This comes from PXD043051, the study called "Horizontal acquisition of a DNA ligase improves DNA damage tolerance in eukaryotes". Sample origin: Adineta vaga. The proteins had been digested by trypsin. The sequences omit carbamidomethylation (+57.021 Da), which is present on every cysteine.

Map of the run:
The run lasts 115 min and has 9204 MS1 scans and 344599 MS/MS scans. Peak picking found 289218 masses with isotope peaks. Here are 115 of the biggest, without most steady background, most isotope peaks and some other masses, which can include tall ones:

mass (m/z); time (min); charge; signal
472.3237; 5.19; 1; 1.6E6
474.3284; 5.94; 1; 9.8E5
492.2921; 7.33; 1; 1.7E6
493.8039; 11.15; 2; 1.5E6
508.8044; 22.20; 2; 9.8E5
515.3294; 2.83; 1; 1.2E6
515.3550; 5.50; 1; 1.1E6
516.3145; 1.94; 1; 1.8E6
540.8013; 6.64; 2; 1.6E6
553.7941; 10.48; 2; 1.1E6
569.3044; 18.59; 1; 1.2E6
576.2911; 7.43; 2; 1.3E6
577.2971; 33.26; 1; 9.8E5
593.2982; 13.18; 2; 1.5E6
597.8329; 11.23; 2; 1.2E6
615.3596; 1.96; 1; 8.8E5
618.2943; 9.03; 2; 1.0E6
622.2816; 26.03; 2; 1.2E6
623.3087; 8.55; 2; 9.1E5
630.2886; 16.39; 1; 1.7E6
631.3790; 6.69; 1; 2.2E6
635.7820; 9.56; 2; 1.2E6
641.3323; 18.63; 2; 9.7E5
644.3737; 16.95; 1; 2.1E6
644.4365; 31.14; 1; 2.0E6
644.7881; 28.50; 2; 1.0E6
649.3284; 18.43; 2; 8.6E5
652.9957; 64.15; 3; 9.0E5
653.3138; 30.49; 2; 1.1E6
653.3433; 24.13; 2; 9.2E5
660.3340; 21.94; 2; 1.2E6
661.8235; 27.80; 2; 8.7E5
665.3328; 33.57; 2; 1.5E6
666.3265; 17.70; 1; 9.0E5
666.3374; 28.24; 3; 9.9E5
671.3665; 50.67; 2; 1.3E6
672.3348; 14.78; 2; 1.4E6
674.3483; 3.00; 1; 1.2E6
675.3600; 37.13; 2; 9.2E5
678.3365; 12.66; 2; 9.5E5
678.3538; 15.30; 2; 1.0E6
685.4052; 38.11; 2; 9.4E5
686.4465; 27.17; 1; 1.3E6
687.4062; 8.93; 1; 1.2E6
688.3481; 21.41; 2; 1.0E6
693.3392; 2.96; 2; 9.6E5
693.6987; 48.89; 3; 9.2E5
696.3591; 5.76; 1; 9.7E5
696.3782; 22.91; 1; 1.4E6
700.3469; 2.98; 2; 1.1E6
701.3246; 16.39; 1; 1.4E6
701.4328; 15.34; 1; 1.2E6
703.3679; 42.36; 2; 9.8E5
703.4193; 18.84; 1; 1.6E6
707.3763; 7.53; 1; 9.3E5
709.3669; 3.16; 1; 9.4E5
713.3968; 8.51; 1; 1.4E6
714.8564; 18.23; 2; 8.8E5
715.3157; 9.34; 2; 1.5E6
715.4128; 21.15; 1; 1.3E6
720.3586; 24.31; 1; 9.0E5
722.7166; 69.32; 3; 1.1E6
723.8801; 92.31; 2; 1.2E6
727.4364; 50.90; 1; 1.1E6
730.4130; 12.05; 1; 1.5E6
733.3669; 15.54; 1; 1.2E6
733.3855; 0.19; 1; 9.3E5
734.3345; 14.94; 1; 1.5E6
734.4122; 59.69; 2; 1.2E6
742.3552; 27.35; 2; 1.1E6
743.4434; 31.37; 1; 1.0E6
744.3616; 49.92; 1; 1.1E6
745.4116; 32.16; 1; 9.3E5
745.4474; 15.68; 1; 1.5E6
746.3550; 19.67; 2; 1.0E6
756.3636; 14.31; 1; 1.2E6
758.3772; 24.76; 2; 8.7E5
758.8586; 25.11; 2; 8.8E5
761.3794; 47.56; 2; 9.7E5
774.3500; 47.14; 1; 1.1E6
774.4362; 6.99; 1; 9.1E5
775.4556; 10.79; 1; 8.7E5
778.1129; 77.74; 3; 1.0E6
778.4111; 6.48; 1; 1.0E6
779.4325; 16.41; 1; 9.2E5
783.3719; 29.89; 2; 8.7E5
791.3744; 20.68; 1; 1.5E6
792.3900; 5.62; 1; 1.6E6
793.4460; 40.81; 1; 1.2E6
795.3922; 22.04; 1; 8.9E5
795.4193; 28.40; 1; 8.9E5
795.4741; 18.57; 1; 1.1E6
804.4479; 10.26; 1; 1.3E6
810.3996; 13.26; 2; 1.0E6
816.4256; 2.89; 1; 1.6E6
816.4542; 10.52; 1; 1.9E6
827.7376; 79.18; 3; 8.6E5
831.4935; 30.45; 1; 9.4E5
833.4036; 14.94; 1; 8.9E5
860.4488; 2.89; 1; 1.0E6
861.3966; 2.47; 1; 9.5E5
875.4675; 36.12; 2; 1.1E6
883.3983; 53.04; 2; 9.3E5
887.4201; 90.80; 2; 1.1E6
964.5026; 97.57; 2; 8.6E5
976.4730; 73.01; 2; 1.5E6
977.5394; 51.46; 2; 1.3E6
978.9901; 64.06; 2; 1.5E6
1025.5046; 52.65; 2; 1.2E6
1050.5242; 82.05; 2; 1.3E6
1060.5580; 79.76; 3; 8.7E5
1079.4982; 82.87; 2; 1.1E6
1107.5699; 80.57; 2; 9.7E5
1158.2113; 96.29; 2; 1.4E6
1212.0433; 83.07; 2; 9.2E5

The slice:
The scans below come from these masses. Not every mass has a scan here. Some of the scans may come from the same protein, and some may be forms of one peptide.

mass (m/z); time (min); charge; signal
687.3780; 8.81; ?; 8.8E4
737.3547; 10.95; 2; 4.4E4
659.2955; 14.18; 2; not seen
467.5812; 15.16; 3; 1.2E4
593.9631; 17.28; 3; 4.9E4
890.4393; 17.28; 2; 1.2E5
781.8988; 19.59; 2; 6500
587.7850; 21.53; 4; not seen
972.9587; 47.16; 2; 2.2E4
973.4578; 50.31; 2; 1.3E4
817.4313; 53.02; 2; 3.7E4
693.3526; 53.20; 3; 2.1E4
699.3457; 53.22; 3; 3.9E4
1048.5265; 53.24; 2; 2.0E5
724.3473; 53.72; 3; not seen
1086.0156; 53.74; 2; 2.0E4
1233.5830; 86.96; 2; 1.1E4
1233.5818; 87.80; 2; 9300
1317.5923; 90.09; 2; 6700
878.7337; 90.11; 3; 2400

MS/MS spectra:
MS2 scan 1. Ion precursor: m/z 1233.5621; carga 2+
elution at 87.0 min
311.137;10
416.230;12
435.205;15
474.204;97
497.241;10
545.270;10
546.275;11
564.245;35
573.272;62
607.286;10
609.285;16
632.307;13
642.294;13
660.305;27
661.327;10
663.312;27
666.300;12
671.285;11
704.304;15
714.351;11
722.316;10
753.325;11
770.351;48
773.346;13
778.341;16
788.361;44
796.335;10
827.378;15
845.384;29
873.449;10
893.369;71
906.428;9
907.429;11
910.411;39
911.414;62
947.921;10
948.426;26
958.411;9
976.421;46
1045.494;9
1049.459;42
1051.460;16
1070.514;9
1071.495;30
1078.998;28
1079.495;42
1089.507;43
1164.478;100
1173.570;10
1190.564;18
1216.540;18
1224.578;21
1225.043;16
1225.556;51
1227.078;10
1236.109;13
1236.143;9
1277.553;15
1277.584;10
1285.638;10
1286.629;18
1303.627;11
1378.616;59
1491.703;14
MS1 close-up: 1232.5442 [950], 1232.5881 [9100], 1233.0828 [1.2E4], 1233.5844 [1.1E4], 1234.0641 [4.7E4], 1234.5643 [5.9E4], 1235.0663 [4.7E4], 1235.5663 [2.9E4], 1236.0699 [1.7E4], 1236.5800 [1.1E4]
Leading candidate: YFYVAQ(+0.98)GMLTIDGIDDVEEMR, probability 80% or YFYVAQGMLTIDGIDDVEEMR with an M+1 precursor, probability 5%
From: a variant or close relative of Myosin heavy chain (EDS130_LOCUS12759, A0A814DMT6, Adineta ricciae)
Labelled peaks (first sequence): 311.14 b2, 435.21 y3, 474.20 b3, 564.25 y4, 573.27 b4, 663.31 y5, 773.35 b6, 778.34 y6, 893.37 y7, 1225.04 prec-NH3²⁺

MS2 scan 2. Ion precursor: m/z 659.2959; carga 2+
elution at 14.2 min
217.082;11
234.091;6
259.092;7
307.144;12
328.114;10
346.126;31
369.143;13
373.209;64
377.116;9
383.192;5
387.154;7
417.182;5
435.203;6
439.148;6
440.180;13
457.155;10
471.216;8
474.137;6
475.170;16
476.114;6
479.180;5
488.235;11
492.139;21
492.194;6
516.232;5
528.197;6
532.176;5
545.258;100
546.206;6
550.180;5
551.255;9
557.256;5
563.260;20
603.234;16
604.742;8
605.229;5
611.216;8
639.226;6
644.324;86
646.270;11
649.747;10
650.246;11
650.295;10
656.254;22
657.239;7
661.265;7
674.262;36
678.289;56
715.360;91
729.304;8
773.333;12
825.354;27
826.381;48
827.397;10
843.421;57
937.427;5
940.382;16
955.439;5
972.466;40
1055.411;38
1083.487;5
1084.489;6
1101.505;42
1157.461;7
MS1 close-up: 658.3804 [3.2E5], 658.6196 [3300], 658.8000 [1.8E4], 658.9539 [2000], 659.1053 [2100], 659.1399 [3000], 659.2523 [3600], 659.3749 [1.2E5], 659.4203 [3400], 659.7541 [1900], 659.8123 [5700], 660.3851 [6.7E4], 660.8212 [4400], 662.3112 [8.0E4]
Leading candidate: SEEEQAVGDPEK, probability 99%
From: Uncharacterized protein (KXQ929_LOCUS31286, A0A819RHF1, Adineta steineri)
Labelled peaks: 217.08 b2, 259.09 EE internal, 328.11 b3-H2O, 346.13 b3, 369.14 EEQ-H2O internal, 373.21 y3, 387.15 EEQ internal, 457.16 b4-H2O, 471.22 y4-NH3, 475.17 b4, 488.24 y4, 545.26 y5, 551.26 y10²⁺, 603.23 b5, 644.32 y6, 646.27 a6, 650.30 prec-H2O²⁺, 656.25 b6-H2O, 657.24 b6-NH3, 674.26 b6, 715.36 y7, 773.33 b7, 843.42 y8, 955.44 y9-NH3, 972.47 y9, 1083.49 y10-H2O, 1084.49 y10-NH3, 1101.51 y10

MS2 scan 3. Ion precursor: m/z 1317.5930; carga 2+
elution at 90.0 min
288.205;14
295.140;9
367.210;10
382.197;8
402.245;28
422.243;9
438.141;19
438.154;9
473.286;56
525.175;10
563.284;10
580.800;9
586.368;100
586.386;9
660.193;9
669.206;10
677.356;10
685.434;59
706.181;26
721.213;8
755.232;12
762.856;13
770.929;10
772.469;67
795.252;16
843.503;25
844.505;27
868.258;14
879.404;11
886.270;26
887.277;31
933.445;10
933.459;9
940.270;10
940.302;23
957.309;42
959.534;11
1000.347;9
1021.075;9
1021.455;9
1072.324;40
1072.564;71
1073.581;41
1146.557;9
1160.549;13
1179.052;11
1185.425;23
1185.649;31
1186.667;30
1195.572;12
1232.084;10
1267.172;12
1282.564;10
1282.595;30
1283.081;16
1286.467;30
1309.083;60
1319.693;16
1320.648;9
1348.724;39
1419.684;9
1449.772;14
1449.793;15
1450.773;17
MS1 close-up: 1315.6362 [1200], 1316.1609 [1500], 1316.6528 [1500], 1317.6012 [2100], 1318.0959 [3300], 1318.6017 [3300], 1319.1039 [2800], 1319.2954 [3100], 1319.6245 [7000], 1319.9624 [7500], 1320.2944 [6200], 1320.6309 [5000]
Leading candidate: YNCSDDMADLTYLNDASVLANLR, probability 99%
From: a variant or close relative of Myosin heavy chain (EDS130_LOCUS12759, A0A814DMT6, Adineta ricciae)
Labelled peaks: 288.21 y2, 402.25 y3, 438.14 b3, 473.29 y4, 525.18 b4, 586.37 y5, 685.43 y6, 755.23 b6, 772.47 y7, 843.50 y8, 868.26 b7-H2O, 886.27 b7, 940.27 b8-NH3, 957.31 b8, 1072.32 b9, 1072.56 y10, 1179.05 y21²⁺, 1185.43 b10, 1185.65 y11, 1286.47 b11, 1309.08 prec-NH3²⁺, 1348.72 y12, 1449.77 y13, 1450.77 y13 M+1

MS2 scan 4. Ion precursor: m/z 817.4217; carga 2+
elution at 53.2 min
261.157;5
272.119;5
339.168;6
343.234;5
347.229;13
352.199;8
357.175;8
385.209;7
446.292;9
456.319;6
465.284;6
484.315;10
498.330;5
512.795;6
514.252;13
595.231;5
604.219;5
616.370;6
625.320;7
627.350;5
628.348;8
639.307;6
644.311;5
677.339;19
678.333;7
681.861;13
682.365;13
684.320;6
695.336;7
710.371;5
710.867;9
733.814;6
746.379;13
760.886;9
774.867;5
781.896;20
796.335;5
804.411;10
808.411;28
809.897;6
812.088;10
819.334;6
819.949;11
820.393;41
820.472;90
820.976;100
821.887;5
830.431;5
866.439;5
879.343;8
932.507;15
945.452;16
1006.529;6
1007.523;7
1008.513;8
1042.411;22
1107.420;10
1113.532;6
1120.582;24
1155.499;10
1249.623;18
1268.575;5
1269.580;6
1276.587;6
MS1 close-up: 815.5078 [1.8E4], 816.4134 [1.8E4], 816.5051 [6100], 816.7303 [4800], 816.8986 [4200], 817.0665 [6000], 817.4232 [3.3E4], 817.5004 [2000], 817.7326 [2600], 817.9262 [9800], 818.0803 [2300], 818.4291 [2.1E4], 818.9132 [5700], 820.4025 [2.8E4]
Leading candidate: AAEIESTKDDQVTVK, probability 99%
From: Myosin heavy chain (EDS130_LOCUS12759, A0A814DMT6, Adineta ricciae)
Labelled peaks: 272.12 b3, 347.23 y3, 385.21 b4, 446.29 y4, 514.25 b5, 625.32 y11²⁺, 644.31 b12²⁺, 681.86 y12²⁺, 682.37 y12²⁺ M+1, 684.32 b7-H2O, 746.38 y13²⁺, 781.90 y14²⁺, 804.41 y7, 808.41 prec-H2O²⁺, 830.43 b8, 932.51 y8, 945.45 b9, 1120.58 y10, 1249.62 y11, 1269.58 b12-H2O

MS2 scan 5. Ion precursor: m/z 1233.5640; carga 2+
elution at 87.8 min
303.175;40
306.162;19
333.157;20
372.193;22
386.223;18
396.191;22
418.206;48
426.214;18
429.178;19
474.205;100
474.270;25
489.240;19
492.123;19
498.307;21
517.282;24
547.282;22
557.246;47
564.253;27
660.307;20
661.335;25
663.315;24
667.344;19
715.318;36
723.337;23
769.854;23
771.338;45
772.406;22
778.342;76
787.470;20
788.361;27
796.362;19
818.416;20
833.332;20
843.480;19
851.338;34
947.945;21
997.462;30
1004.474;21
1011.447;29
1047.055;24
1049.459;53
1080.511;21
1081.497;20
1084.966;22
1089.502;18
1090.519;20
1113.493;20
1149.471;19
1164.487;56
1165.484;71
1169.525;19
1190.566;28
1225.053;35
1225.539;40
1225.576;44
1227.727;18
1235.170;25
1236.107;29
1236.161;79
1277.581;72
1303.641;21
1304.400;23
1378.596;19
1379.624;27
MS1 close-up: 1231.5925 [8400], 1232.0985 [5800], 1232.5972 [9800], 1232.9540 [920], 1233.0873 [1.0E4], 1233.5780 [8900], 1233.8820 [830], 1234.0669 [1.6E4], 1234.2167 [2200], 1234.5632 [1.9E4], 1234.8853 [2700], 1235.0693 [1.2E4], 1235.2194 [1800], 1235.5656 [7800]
Leading candidate: YFYVAQ(+0.98)GMLTIDGIDDVEEMR, probability 40% or HYQQQFDDSSPSSTNERRQR, probability 15% or YFYVAQGMLTIDGIDDVEEMR with an M+1 precursor, probability 10%
From: a variant or close relative of Myosin heavy chain (EDS130_LOCUS12759, A0A814DMT6, Adineta ricciae), if the peptide is right
Labelled peaks (first sequence): 306.16 y2, 474.21 b3, 564.25 y4, 663.32 y5, 778.34 y6, 1225.05 prec-NH3²⁺

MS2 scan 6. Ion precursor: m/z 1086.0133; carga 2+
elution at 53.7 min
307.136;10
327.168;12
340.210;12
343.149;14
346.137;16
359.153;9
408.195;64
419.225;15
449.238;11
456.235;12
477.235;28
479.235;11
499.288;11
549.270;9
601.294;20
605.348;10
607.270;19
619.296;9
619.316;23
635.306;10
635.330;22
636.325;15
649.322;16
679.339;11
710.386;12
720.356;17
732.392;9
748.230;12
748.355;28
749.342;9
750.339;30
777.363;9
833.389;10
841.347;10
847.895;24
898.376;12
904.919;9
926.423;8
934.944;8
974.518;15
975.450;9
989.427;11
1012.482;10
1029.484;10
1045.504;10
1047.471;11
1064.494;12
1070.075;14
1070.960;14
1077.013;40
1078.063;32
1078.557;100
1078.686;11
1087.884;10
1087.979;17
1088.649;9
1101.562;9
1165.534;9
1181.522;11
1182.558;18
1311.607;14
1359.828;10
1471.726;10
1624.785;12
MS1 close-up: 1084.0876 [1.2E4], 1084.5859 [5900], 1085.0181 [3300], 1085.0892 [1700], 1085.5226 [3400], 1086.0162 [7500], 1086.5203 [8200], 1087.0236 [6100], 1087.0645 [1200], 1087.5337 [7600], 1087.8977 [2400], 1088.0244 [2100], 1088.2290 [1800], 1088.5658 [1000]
Leading candidate: ESFIAAEIESTKDDQVTCK, probability 90%
From: a variant or close relative of Myosin heavy chain (EDS130_LOCUS12759, A0A814DMT6, Adineta ricciae)
Labelled peaks: 346.14 b3-H2O, 408.20 y3, 477.24 b4, 601.29 b6-H2O, 619.32 b6, 635.33 y5, 720.36 a7, 748.36 b7, 750.34 y6, 847.90 y15²⁺, 975.45 y8-H2O, 1012.48 y18-H2O²⁺, 1077.01 prec-H2O²⁺

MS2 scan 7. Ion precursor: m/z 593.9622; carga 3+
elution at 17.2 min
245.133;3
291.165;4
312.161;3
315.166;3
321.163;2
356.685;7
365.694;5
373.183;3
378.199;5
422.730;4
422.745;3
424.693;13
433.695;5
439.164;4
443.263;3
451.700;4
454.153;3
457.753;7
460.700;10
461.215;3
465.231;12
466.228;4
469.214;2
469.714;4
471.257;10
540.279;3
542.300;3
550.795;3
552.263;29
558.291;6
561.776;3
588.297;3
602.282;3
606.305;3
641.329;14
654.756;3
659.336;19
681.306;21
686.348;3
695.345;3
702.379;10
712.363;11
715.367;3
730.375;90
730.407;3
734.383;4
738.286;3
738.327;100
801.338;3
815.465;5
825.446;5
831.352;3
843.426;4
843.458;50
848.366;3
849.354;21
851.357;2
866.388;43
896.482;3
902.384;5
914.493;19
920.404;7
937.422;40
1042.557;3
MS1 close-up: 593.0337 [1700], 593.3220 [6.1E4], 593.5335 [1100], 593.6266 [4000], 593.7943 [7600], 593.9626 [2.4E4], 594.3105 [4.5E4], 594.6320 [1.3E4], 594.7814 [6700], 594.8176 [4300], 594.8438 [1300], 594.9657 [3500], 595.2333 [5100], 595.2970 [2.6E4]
Leading candidate: KGEGVSTAIAQGESSSGSK, probability 99%
From: Histone H2A (H2Abd2, B5LNG1, Adineta vaga)
Labelled peaks: 291.17 y3, 315.17 b3, 321.16 b7-H2O²⁺, 356.69 b8-H2O²⁺, 365.69 b8²⁺, 378.20 y4, 424.69 y9-H2O²⁺, 433.70 y9²⁺, 443.26 a5, 457.75 b10²⁺, 460.70 y10-NH3²⁺, 465.23 y5, 469.21 y10²⁺, 471.26 b5, 540.28 b6-H2O, 552.26 y6, 558.29 b6, 606.31 b13-NH3²⁺, 641.33 b7-H2O, 659.34 b7, 681.31 y7, 702.38 a8, 712.36 b8-H2O, 730.38 b8, 738.33 y8, 815.47 a9, 825.45 b9-H2O, 843.46 b9, 848.37 y9-H2O, 849.35 y9-NH3, 866.39 y9, 896.48 b10-H2O, 914.49 b10, 920.40 y10-NH3, 937.42 y10, 1042.56 b11

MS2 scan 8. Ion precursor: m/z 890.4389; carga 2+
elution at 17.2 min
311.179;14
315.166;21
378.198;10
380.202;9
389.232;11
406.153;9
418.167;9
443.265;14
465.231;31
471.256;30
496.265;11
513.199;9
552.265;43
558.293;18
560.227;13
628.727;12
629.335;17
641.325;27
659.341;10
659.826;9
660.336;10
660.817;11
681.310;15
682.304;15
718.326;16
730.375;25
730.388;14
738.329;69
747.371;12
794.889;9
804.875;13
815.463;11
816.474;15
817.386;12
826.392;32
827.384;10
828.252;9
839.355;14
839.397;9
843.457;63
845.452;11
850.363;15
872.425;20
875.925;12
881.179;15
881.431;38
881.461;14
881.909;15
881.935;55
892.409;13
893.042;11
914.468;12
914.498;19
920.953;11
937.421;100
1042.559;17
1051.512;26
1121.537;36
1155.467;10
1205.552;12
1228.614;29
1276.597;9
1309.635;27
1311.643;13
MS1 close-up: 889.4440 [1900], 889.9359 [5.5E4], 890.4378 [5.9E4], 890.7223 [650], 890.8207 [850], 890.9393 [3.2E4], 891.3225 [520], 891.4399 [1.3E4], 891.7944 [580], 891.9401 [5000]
Same neutral mass as scan 7, at another charge and at about the same time. Shared peaks include that scan's b10, b11, y4, y5, y6, y7, y8 and y10.
Leading candidate: KGEGVSTAIAQGESSSGSK, probability 99%
From: Histone H2A (H2Abd2, B5LNG1, Adineta vaga)
Labelled peaks: 315.17 b3, 378.20 y4, 443.27 a5, 465.23 y5, 471.26 b5, 552.27 y6, 558.29 b6, 641.33 b7-H2O, 659.34 b7, 681.31 y7, 730.38 b8, 738.33 y8, 815.46 a9, 817.39 b18²⁺, 826.39 y18²⁺, 843.46 b9, 881.43 prec-H2O²⁺, 881.94 prec-NH3²⁺, 914.50 b10, 937.42 y10, 1042.56 b11, 1121.54 y12, 1205.55 y13-NH3, 1228.61 b13, 1309.64 y14

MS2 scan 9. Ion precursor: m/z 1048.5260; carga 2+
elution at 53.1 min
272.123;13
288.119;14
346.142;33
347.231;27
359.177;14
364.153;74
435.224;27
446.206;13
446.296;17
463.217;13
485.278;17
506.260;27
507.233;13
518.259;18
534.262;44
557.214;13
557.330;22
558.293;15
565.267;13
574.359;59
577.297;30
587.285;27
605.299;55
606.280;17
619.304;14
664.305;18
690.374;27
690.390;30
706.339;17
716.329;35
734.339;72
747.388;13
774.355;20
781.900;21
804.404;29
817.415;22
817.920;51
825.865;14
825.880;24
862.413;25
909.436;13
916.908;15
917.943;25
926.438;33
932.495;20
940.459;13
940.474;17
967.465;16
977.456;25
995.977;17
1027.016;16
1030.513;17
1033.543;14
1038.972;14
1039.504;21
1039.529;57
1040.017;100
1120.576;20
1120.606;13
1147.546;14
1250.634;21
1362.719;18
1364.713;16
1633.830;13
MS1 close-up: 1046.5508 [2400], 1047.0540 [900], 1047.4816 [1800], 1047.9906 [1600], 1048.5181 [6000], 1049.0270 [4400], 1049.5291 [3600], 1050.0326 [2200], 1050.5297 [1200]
Against scan 4, the neutral mass is about 462.21 Da heavier. Shared peaks include that scan's y3, y4, y7, y8, y10 and y14²⁺. Shifted by that mass: that scan's b3 to 734.34 (b7 here).
Leading candidate: ESFVAAEIESTKDDQVTVK, probability 99%
From: Myosin heavy chain (EDS130_LOCUS12759, A0A814DMT6, Adineta ricciae)
Labelled peaks: 272.12 AAE internal, 346.14 b3-H2O, 347.23 y3, 364.15 b3, 435.22 a4, 446.30 y4, 463.22 b4, 506.26 a5, 534.26 b5, 557.33 y5-NH3, 574.36 y5, 577.30 a6, 587.29 b6-H2O, 605.30 b6, 706.34 a7, 716.33 b7-H2O, 734.34 b7, 781.90 y14²⁺, 804.40 y7, 817.42 y15²⁺, 825.88 b15²⁺, 932.50 y8, 940.47 y17²⁺, 1033.54 y9, 1039.53 prec-H2O²⁺, 1040.02 prec-NH3²⁺, 1120.58 y10, 1362.72 y12, 1633.83 y15

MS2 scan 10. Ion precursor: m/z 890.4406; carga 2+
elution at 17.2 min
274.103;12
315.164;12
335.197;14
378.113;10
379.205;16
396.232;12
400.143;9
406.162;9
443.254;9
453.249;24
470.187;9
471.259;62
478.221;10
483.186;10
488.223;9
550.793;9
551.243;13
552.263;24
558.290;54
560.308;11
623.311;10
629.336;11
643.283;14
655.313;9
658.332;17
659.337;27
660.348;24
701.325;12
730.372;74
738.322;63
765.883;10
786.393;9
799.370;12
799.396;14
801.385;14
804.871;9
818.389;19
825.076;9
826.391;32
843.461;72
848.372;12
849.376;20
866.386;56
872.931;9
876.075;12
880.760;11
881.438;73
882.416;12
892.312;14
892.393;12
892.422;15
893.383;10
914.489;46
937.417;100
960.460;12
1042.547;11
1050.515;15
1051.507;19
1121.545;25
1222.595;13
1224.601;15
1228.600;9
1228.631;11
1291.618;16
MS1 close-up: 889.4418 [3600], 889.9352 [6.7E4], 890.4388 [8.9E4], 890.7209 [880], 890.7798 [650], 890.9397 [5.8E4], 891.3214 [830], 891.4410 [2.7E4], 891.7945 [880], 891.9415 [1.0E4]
The same neutral mass as scan 7, at another charge and at about the same time. Shared peaks include scan 7's b8, b9, b10, b11, y6, y8, y9 and y10.
Leading candidate: KGEGVSTAIAQGESSSGSK, probability 99%
From: Histone H2A (H2Abd2, B5LNG1, Adineta vaga)
Labelled peaks: 274.10 GES internal, 315.16 b3, 453.25 b5-H2O, 471.26 b5, 552.26 y6, 558.29 b6, 655.31 y14²⁺, 658.33 b14²⁺, 659.34 b7, 730.37 b8, 738.32 y8, 826.39 y18²⁺, 843.46 b9, 848.37 y9-H2O, 866.39 y9, 881.44 prec-H2O²⁺, 914.49 b10, 937.42 y10, 1042.55 b11, 1050.52 y11, 1121.55 y12, 1222.60 y13, 1228.63 b13, 1291.62 y14-H2O

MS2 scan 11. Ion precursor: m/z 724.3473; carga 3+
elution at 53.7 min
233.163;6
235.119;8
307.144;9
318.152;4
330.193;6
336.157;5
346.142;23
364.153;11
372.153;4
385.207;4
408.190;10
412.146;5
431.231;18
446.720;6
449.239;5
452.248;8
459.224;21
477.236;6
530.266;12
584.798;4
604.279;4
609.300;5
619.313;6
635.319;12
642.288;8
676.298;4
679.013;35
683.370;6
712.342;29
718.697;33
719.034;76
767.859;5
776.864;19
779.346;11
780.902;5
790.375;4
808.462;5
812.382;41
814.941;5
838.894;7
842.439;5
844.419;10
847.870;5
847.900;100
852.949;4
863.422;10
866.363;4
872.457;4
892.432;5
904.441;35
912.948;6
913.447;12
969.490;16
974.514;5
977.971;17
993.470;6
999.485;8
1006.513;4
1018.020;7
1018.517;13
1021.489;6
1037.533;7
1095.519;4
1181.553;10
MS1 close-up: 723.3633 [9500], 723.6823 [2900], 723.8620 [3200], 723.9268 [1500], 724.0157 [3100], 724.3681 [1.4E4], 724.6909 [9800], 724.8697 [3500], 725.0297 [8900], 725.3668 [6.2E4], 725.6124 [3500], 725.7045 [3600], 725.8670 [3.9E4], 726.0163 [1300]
Same neutral mass as scan 6, in a different charge state and at about the same time. The peaks in common include that scan's b4, b6, y3, y5 and y15²⁺.
Leading candidate: ESFIAAEIESTKDDQVTCK, probability 99%
From: a variant or close relative of Myosin heavy chain (EDS130_LOCUS12759, A0A814DMT6, Adineta ricciae)
Labelled peaks: 307.14 y2, 336.16 a3, 346.14 b3-H2O, 364.15 b3, 385.21 IAAE internal, 408.19 y3, 449.24 a4, 459.22 b4-H2O, 477.24 b4, 530.27 b5-H2O, 619.31 b6, 635.32 y5, 712.34 y12²⁺, 767.86 y13-H2O²⁺, 776.86 y13²⁺, 812.38 y14²⁺, 838.89 y15-H2O²⁺, 847.90 y15²⁺, 904.44 y16²⁺, 977.97 y17²⁺, 993.47 y8, 1021.49 y18²⁺, 1181.55 y10

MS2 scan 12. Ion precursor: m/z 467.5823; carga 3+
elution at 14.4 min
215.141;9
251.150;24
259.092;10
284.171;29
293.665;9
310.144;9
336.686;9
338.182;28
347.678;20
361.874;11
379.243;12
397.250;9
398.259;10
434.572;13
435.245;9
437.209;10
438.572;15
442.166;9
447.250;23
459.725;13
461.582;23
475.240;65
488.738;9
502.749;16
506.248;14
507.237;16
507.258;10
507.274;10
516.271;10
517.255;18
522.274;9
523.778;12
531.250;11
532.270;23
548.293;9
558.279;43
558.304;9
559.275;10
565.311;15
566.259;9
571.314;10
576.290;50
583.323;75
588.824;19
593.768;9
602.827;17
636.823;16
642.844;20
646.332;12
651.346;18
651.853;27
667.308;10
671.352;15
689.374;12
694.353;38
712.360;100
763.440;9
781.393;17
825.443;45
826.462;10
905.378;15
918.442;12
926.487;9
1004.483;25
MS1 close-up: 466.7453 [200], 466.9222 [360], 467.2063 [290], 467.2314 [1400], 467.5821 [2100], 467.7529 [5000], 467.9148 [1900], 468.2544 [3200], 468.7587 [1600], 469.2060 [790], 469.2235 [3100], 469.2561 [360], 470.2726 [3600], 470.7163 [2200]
Leading candidate: SHIHTLEGELHK, probability 99%
From: Uncharacterized protein (KXQ929_LOCUS31286, A0A819RHF1, Adineta steineri)
Labelled peaks: 251.15 HI internal, 284.17 y2, 338.18 b3, 347.68 y6-H2O²⁺, 379.24 y3-H2O, 397.25 y3, 438.57 y11³⁺, 461.58 prec-H2O³⁺, 475.24 b4, 502.75 b9²⁺, 532.27 y9²⁺, 548.29 a5, 558.28 b5-H2O, 559.28 b10²⁺, 565.31 y5-H2O, 576.29 b5, 583.32 y5, 588.82 y10²⁺, 671.35 b6-H2O, 689.37 b6, 694.35 y6-H2O, 712.36 y6, 825.44 y7, 926.49 y8, 1004.48 b9

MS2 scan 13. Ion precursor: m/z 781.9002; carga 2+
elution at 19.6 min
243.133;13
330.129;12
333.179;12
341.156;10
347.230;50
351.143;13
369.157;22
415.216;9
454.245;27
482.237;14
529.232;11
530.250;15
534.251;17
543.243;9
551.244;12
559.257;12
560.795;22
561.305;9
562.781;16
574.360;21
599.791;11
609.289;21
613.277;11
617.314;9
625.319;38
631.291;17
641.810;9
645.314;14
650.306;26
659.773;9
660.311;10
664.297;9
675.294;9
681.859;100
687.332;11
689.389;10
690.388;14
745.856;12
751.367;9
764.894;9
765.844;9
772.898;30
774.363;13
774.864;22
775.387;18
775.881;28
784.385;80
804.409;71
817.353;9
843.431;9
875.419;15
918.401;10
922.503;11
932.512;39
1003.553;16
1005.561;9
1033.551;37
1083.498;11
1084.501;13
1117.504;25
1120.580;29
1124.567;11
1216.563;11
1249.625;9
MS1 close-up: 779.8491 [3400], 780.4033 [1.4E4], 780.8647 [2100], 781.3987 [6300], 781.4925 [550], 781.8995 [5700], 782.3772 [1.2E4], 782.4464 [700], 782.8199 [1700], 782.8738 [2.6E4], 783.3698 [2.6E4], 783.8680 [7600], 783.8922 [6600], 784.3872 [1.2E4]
Compared with scan 4, the neutral mass is about 71.04 Da lighter. The peaks in common include scan 4's y3, y7, y8, y10, y11, y11²⁺ and y12²⁺.
Leading candidate: AEIESTKDDQVTVK, probability 99%
From: Myosin heavy chain (EDS130_LOCUS12759, A0A814DMT6, Adineta ricciae)
Labelled peaks: 243.13 EI internal, 347.23 y3, 530.25 b5, 559.26 b10²⁺, 560.80 y10²⁺, 574.36 y5, 599.79 b11-H2O²⁺, 613.28 b6-H2O, 625.32 y11²⁺, 631.29 b6, 650.31 b12-H2O²⁺, 681.86 y12²⁺, 689.39 y6, 772.90 prec-H2O²⁺, 804.41 y7, 932.51 y8, 1033.55 y9, 1117.50 b10, 1120.58 y10, 1216.56 b11, 1249.63 y11

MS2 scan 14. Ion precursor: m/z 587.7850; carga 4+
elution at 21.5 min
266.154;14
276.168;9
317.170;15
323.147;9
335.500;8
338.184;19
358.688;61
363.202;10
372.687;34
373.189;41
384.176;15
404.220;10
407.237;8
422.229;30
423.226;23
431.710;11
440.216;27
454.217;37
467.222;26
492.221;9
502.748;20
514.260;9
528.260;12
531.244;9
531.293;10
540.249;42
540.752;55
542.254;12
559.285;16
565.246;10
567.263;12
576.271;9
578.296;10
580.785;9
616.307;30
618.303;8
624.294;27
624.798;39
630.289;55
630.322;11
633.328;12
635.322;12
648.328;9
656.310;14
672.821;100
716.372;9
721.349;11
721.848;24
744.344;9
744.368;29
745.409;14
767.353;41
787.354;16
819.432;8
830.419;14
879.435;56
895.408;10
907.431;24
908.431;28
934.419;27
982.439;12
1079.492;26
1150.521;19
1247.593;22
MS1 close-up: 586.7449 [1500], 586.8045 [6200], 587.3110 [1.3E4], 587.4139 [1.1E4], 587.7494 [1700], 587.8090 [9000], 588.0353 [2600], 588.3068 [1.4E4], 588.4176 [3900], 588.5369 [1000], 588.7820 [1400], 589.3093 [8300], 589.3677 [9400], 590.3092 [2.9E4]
Leading candidate: RHQHGQYPPPAPSQHYEYR, probability 99%
From: Uncharacterized protein (KXQ929_LOCUS31286, A0A819RHF1, Adineta steineri)
Labelled peaks: 323.15 QHG internal, 335.50 b8³⁺, 338.18 y2, 363.20 PPPA internal, 372.69 b6²⁺, 384.18 y5²⁺, 404.22 b3-H2O, 422.23 b3, 454.22 b7²⁺, 467.22 y3, 502.75 b8²⁺, 531.24 y8-H2O²⁺, 531.29 a4, 540.25 y8²⁺, 540.75 y8²⁺ M+1, 542.25 b4-NH3, 559.29 b4, 567.26 y9-NH3²⁺, 578.30 PPAPSQ internal, 616.31 b5, 618.30 PAPSQH internal, 624.29 y10²⁺, 624.80 y10²⁺ M+1, 630.29 y4, 635.32 b11²⁺, 672.82 y11²⁺, 716.37 a6, 721.35 y12²⁺, 744.37 b6, 767.35 y5, 879.44 a7, 895.41 y6, 907.43 b7, 982.44 y7, 1079.49 y8, 1150.52 y9, 1247.59 y10

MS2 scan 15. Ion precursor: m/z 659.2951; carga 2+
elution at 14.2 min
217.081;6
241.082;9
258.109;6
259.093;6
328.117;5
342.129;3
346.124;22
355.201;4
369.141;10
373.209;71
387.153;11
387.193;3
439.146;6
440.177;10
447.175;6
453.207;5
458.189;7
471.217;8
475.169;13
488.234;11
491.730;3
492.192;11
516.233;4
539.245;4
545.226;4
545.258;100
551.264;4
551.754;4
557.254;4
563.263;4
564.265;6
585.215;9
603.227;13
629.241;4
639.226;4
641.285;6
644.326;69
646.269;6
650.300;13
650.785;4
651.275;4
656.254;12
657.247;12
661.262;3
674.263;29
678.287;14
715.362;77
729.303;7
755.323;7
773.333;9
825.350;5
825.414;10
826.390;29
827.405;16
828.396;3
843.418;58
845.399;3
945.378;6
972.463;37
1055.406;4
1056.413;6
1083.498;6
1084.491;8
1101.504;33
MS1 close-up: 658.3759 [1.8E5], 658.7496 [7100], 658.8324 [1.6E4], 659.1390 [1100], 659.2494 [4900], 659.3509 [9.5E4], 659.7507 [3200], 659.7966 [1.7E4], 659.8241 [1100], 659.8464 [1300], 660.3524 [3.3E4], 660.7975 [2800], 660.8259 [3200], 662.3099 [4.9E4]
Same precursor as scan 2 and at about the same time. Shared peaks include scan 2's y3, y4, y5, y6, y7, y8, y9 and y10.
Leading candidate: SEEEQAVGDPEK, probability 99%
From: Uncharacterized protein (KXQ929_LOCUS31286, A0A819RHF1, Adineta steineri)
Labelled peaks: 217.08 b2, 241.08 EE-H2O internal, 258.11 EQ internal, 259.09 EE internal, 328.12 b3-H2O, 342.13 DPE internal, 346.12 b3, 355.20 y3-H2O, 369.14 EEQ-H2O internal, 373.21 y3, 387.15 EEQ internal, 447.18 a4, 458.19 EEQA internal, 475.17 b4, 488.23 y4, 545.26 y5, 585.22 b5-H2O, 603.23 b5, 644.33 y6, 646.27 a6, 650.79 prec-NH3²⁺, 656.25 b6-H2O, 674.26 b6, 715.36 y7, 755.32 b7-H2O, 773.33 b7, 825.41 y8-H2O, 826.39 y8-NH3, 843.42 y8, 945.38 b9, 972.46 y9, 1083.50 y10-H2O, 1084.49 y10-NH3, 1101.50 y10

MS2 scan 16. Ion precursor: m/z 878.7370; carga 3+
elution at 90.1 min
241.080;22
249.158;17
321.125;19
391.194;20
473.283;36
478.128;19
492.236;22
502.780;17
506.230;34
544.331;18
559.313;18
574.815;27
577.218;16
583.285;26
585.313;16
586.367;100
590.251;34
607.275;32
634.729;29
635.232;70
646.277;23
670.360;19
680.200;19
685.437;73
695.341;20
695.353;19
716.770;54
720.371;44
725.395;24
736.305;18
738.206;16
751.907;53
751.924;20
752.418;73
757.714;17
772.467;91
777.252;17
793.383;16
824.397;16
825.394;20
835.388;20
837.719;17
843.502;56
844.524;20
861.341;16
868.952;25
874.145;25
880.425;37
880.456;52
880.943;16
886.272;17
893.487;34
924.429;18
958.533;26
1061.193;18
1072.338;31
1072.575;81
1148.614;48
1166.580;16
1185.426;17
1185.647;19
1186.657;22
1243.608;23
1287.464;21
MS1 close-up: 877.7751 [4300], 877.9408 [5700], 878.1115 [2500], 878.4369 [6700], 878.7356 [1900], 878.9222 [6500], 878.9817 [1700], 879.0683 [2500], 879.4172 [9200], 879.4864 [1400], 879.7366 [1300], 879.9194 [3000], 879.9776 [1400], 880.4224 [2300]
The same neutral mass as scan 3, at another charge and at about the same time. Shared peaks include scan 3's b9, b10, y4, y5, y6, y7, y8 and y10.
Leading candidate: YNCSDDMADLTYLNDASVLANLR, probability 99%
From: a variant or close relative of Myosin heavy chain (EDS130_LOCUS12759, A0A814DMT6, Adineta ricciae)
Labelled peaks: 473.28 y4, 478.13 CSDD internal, 586.37 y5, 685.44 y6, 725.40 y13²⁺, 738.21 b6-NH3, 772.47 y7, 843.50 y8, 886.27 b7, 958.53 y9, 1072.34 b9, 1072.58 y10, 1185.43 b10

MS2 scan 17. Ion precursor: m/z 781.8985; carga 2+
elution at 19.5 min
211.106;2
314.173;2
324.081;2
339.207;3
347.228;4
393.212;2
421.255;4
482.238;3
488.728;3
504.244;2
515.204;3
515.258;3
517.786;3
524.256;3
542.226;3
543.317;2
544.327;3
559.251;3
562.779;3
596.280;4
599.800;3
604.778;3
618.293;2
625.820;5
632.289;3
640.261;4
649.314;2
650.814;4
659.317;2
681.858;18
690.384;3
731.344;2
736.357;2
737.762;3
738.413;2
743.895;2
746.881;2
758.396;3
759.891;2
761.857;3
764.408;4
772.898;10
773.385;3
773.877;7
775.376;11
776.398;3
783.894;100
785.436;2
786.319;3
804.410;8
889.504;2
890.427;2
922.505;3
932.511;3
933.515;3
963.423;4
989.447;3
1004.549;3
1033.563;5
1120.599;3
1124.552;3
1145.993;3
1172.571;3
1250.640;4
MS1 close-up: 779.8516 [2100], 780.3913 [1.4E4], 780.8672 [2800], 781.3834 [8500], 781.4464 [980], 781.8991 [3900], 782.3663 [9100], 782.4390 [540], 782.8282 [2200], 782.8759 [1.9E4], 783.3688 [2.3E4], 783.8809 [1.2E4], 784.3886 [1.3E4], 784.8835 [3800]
The same precursor as scan 13 and at about the same time. The peaks in common include scan 13's b10²⁺, y3, y7, y8, y9, y10 and y12²⁺.
Leading candidate: AEIESTKDDQVTVK, probability 99%
From: Myosin heavy chain (EDS130_LOCUS12759, A0A814DMT6, Adineta ricciae)
Labelled peaks: 314.17 b3, 347.23 y3, 559.25 b10²⁺, 650.81 b12-NH3²⁺, 659.32 b12²⁺, 681.86 y12²⁺, 772.90 prec-H2O²⁺, 773.39 prec-NH3²⁺, 804.41 y7, 932.51 y8, 933.52 y8 M+1, 989.45 b9, 1033.56 y9, 1120.60 y10

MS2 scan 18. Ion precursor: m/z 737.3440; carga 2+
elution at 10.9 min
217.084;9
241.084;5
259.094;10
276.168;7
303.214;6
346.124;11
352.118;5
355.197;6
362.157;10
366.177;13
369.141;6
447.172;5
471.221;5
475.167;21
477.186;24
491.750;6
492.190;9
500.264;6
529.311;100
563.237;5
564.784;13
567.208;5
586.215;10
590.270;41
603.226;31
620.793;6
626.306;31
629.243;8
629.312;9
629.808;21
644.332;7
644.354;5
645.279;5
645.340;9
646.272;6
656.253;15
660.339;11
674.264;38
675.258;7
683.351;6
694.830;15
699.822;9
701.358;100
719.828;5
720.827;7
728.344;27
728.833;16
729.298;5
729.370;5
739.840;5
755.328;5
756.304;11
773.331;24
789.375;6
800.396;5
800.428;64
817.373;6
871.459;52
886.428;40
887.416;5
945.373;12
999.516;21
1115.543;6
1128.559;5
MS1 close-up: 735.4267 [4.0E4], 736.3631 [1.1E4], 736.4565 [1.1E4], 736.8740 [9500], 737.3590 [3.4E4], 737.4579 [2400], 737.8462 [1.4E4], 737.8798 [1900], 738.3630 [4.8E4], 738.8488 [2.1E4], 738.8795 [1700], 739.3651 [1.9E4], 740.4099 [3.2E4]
Compared with scan 2, the neutral mass is about 156.10 Da heavier. Shared peaks include that scan's b2, b3, b4, b5, b6 and b7. Shifted by that mass: that scan's y3 to 529.31 (y4 here), y4 to 644.33 (y5 here), y5 to 701.36 (y6 here), y6 to 800.43 (y7 here), y7 to 871.46 (y8 here).
Leading candidate: SEEEQAVGDPEKR, probability 99%
From: Uncharacterized protein (KXQ929_LOCUS31286, A0A819RHF1, Adineta steineri)
Labelled peaks: 217.08 b2, 241.08 EE-H2O internal, 259.09 EE internal, 303.21 y2, 346.12 b3, 355.20 PEK internal, 447.17 a4, 475.17 b4, 491.75 y9-NH3²⁺, 500.26 y9²⁺, 529.31 y4, 564.78 y10²⁺, 603.23 b5, 620.79 y11-NH3²⁺, 629.31 y11²⁺, 644.33 y5, 656.25 b6-H2O, 674.26 b6, 683.35 y6-H2O, 701.36 y6, 728.34 prec-H2O²⁺, 728.83 prec-NH3²⁺, 755.33 b7-H2O, 756.30 b7-NH3, 773.33 b7, 800.43 y7, 871.46 y8, 945.37 b9, 999.52 y9, 1128.56 y10

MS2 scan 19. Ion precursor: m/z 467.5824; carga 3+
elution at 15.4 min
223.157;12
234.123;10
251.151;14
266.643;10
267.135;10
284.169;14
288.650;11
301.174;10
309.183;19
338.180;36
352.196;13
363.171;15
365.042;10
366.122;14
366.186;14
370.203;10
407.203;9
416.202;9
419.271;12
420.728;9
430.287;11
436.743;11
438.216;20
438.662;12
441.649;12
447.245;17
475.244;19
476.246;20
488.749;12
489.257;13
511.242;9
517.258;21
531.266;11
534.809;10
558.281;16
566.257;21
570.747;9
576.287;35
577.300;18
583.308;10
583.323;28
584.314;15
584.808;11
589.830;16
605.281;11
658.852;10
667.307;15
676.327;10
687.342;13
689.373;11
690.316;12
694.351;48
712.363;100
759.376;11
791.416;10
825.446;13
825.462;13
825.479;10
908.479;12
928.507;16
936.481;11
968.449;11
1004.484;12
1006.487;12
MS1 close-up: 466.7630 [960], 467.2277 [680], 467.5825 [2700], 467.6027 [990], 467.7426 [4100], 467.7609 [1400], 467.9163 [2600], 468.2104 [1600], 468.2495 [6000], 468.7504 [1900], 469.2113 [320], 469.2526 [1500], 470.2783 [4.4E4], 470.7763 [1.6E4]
The same precursor as scan 12. Shared peaks include scan 12's b4, b5, b6, b9, y2, y5, y6 and y7.
Leading candidate: SHIHTLEGELHK, probability 99%
From: Uncharacterized protein (KXQ929_LOCUS31286, A0A819RHF1, Adineta steineri)
Labelled peaks: 284.17 y2, 288.65 b5²⁺, 338.18 b3, 352.20 IHT internal, 438.22 b8²⁺, 447.25 a4, 475.24 b4, 489.26 HIHT internal, 558.28 b5-H2O, 576.29 b5, 583.32 y5, 689.37 b6, 694.35 y6-H2O, 712.36 y6, 825.45 y7, 908.48 y8-H2O, 1004.48 b9

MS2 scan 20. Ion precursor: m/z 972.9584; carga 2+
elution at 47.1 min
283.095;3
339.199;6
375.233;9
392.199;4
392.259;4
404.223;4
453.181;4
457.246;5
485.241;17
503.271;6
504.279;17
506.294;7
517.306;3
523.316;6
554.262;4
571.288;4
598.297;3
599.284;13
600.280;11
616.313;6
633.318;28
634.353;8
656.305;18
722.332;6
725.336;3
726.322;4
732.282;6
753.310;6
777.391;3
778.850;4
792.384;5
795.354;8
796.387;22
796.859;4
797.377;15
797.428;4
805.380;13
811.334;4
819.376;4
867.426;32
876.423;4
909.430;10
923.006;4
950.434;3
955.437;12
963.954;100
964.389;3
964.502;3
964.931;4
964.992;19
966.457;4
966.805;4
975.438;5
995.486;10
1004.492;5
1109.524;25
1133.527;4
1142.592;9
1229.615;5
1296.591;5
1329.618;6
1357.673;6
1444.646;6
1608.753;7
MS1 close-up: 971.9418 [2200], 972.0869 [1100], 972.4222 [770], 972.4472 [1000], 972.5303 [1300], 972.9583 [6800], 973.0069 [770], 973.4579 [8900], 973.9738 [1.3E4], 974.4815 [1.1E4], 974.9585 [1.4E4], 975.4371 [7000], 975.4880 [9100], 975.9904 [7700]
Leading candidate: QPLYNGYNQAYEESIR, probability 99%
From: Uncharacterized protein (KXQ929_LOCUS31286, A0A819RHF1, Adineta steineri)
Labelled peaks: 339.20 b3, 375.23 y3, 485.24 b4-NH3, 504.28 y4, 598.30 b5-H2O, 599.28 b5-NH3, 616.31 b5, 633.32 y5, 656.31 b6-NH3, 722.33 y12²⁺, 795.35 y13-NH3²⁺, 796.39 y6, 819.38 b7-NH3, 867.43 y7, 950.43 b8, 963.95 prec-H2O²⁺, 995.49 y8, 1109.52 y9, 1329.62 y11

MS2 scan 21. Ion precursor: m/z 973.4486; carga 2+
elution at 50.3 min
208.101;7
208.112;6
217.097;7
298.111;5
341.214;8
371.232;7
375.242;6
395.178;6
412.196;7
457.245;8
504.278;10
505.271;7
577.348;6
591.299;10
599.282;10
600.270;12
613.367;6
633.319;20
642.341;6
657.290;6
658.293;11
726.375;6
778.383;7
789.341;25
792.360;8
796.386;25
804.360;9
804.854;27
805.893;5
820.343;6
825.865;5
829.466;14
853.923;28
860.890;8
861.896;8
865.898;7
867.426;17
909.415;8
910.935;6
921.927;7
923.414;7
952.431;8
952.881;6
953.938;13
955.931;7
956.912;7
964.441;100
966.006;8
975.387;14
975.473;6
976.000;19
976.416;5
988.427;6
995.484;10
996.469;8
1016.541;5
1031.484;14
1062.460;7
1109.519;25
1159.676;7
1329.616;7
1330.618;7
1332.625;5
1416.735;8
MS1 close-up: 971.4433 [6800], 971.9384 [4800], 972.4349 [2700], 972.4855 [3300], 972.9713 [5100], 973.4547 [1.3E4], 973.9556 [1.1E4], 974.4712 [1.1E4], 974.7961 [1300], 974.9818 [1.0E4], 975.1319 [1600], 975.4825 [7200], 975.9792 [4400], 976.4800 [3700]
Relative to scan 20, the neutral mass is about 0.98 Da heavier. The peaks in common include that scan's y3, y4, y5, y6, y7, y8, y9 and y11.
Leading candidate: QPLYN(+0.98)GYNQAYEESIR, probability 98%
From: Uncharacterized protein (KXQ929_LOCUS31286, A0A819RHF1, Adineta steineri)
Labelled peaks: 375.24 y3, 504.28 y4, 599.28 b5-H2O, 600.27 b5-NH3, 633.32 y5, 657.29 b6-NH3, 778.38 y6-H2O, 796.39 y6, 804.36 y13²⁺, 820.34 b7-NH3, 860.89 y14²⁺, 867.43 y7, 909.42 y15²⁺, 964.44 prec-H2O²⁺, 995.48 y8, 1062.46 b9-NH3, 1109.52 y9, 1329.62 y11, 1330.62 y11 M+1

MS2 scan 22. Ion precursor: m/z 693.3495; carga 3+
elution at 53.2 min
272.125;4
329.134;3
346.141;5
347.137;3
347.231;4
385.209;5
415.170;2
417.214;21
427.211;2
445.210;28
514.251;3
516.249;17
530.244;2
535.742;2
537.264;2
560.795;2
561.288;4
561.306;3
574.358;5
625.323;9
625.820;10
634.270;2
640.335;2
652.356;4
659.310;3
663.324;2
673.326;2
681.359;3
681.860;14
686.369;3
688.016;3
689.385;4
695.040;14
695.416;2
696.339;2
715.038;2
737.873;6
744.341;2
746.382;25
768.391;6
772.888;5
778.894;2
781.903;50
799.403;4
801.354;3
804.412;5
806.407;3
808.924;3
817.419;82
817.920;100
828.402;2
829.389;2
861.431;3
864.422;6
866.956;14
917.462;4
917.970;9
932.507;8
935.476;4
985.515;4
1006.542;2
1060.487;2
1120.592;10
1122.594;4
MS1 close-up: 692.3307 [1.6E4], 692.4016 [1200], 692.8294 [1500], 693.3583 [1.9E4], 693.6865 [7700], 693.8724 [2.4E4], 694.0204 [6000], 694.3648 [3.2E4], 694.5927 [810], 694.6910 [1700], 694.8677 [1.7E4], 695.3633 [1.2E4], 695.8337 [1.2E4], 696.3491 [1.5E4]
Against scan 9, this peptide measures about 18.01 Da lighter. The peaks in common include scan 9's y3, y5, y7, y8, y10, y14²⁺ and y15²⁺. Shifted by that mass: scan 9's b3 to 346.14, b4 to 445.21, b5 to 516.25.
Leading candidate: (-18.01)-ESFVAAEIESTKDDQVTVK, probability 75%
From: Myosin heavy chain (EDS130_LOCUS12759, A0A814DMT6, Adineta ricciae), if the peptide is right
Labelled peaks: 272.13 AAE internal, 346.14 b3, 347.23 y3, 385.21 AAEI internal, 417.21 a4, 445.21 b4, 516.25 b5, 560.80 y10²⁺, 574.36 y5, 625.32 y11²⁺, 625.82 y11²⁺ M+1, 681.86 y12²⁺, 689.39 y6, 737.87 y13-NH3²⁺, 744.34 b14-NH3²⁺, 746.38 y13²⁺, 781.90 y14²⁺, 804.41 y7, 817.42 y15²⁺, 817.92 y15²⁺ M+1, 866.96 y16²⁺, 932.51 y8, 1120.59 y10

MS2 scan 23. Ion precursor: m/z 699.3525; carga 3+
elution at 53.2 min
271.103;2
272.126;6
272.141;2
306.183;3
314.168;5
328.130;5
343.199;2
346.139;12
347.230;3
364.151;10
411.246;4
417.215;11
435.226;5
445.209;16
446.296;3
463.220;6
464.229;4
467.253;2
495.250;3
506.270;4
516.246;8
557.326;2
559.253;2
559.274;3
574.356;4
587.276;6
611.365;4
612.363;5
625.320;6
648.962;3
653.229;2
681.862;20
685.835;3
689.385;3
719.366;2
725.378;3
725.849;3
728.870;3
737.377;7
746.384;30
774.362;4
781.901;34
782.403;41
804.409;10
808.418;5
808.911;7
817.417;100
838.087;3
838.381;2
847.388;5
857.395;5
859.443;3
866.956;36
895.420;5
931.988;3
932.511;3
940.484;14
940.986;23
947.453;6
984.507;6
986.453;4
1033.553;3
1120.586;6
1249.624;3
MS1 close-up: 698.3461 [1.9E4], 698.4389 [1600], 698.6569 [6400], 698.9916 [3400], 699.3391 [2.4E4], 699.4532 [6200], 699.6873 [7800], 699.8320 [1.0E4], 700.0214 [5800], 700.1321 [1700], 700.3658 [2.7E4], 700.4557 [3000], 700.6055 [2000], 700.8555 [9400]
Same neutral mass as scan 9, in a different charge state and at about the same time. Recurring here: that scan's y5, y7, y8, y9, y10, y14²⁺, y15²⁺ and y17²⁺.
Leading candidate: ESFVAAEIESTKDDQVTVK, probability 99%
From: Myosin heavy chain (EDS130_LOCUS12759, A0A814DMT6, Adineta ricciae)
Labelled peaks: 272.13 AAE internal, 346.14 b3-H2O, 347.23 y3, 364.15 b3, 435.23 a4, 445.21 b4-H2O, 446.30 y4, 463.22 b4, 516.25 b5-H2O, 557.33 y5-NH3, 574.36 y5, 587.28 b6-H2O, 625.32 y11²⁺, 681.86 y12²⁺, 689.39 y6, 737.38 y13-H2O²⁺, 746.38 y13²⁺, 781.90 y14²⁺, 782.40 y14²⁺ M+1, 804.41 y7, 808.42 y15-H2O²⁺, 808.91 y15-NH3²⁺, 817.42 y15²⁺, 866.96 y16²⁺, 932.51 y8, 940.48 y17²⁺, 940.99 y17²⁺ M+1, 1033.55 y9, 1120.59 y10, 1249.62 y11

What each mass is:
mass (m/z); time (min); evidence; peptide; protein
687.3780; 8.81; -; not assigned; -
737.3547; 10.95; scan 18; SEEEQAVGDPEKR; Uncharacterized protein (A0A819RHF1)
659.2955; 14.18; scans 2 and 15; SEEEQAVGDPEK; Uncharacterized protein (A0A819RHF1)
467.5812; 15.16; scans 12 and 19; SHIHTLEGELHK; Uncharacterized protein (A0A819RHF1)
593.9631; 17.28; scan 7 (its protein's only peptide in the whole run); KGEGVSTAIAQGESSSGSK; H2Abd2 (rests on one peptide)
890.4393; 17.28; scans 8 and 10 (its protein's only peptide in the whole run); KGEGVSTAIAQGESSSGSK; H2Abd2 (rests on one peptide)
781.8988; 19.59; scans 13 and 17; AEIESTKDDQVTVK; Myosin heavy chain (A0A814DMT6)
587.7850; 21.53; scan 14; RHQHGQYPPPAPSQHYEYR; Uncharacterized protein (A0A819RHF1)
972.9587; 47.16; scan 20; QPLYNGYNQAYEESIR; Uncharacterized protein (A0A819RHF1)
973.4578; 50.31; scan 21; QPLYN(+0.98)GYNQAYEESIR; Uncharacterized protein (A0A819RHF1)
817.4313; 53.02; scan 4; AAEIESTKDDQVTVK; Myosin heavy chain (A0A814DMT6)
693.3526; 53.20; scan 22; (-18.01)-ESFVAAEIESTKDDQVTVK (uncertain); Myosin heavy chain (A0A814DMT6), if the peptide is right
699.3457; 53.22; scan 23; ESFVAAEIESTKDDQVTVK; Myosin heavy chain (A0A814DMT6)
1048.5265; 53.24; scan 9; ESFVAAEIESTKDDQVTVK; Myosin heavy chain (A0A814DMT6)
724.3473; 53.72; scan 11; ESFIAAEIESTKDDQVTCK; a variant or close relative of Myosin heavy chain (A0A814DMT6)
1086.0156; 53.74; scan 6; ESFIAAEIESTKDDQVTCK; a variant or close relative of Myosin heavy chain (A0A814DMT6)
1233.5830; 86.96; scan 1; YFYVAQ(+0.98)GMLTIDGIDDVEEMR (uncertain); a variant or close relative of Myosin heavy chain (A0A814DMT6)
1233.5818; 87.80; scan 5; YFYVAQ(+0.98)GMLTIDGIDDVEEMR (only a guess); a variant or close relative of Myosin heavy chain (A0A814DMT6), if the peptide is right
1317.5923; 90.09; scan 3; YNCSDDMADLTYLNDASVLANLR; a variant or close relative of Myosin heavy chain (A0A814DMT6)
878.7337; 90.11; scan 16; YNCSDDMADLTYLNDASVLANLR; a variant or close relative of Myosin heavy chain (A0A814DMT6)

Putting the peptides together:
- Scans 1, 3, 4, 6, 9, 11, 13, 16, 17 and 23: 6 peptides of Myosin heavy chain (EDS130_LOCUS12759, A0A814DMT6, Adineta ricciae) or of its close relatives. Scans 5 and 22 may belong here too.
- Scans 2, 12, 14, 15, 18, 19, 20 and 21: 5 peptides of Uncharacterized protein (KXQ929_LOCUS31286, A0A819RHF1, Adineta steineri). These scans cover residues 79-97, 193-205, 266-281 and 415-426 of its 874 residues.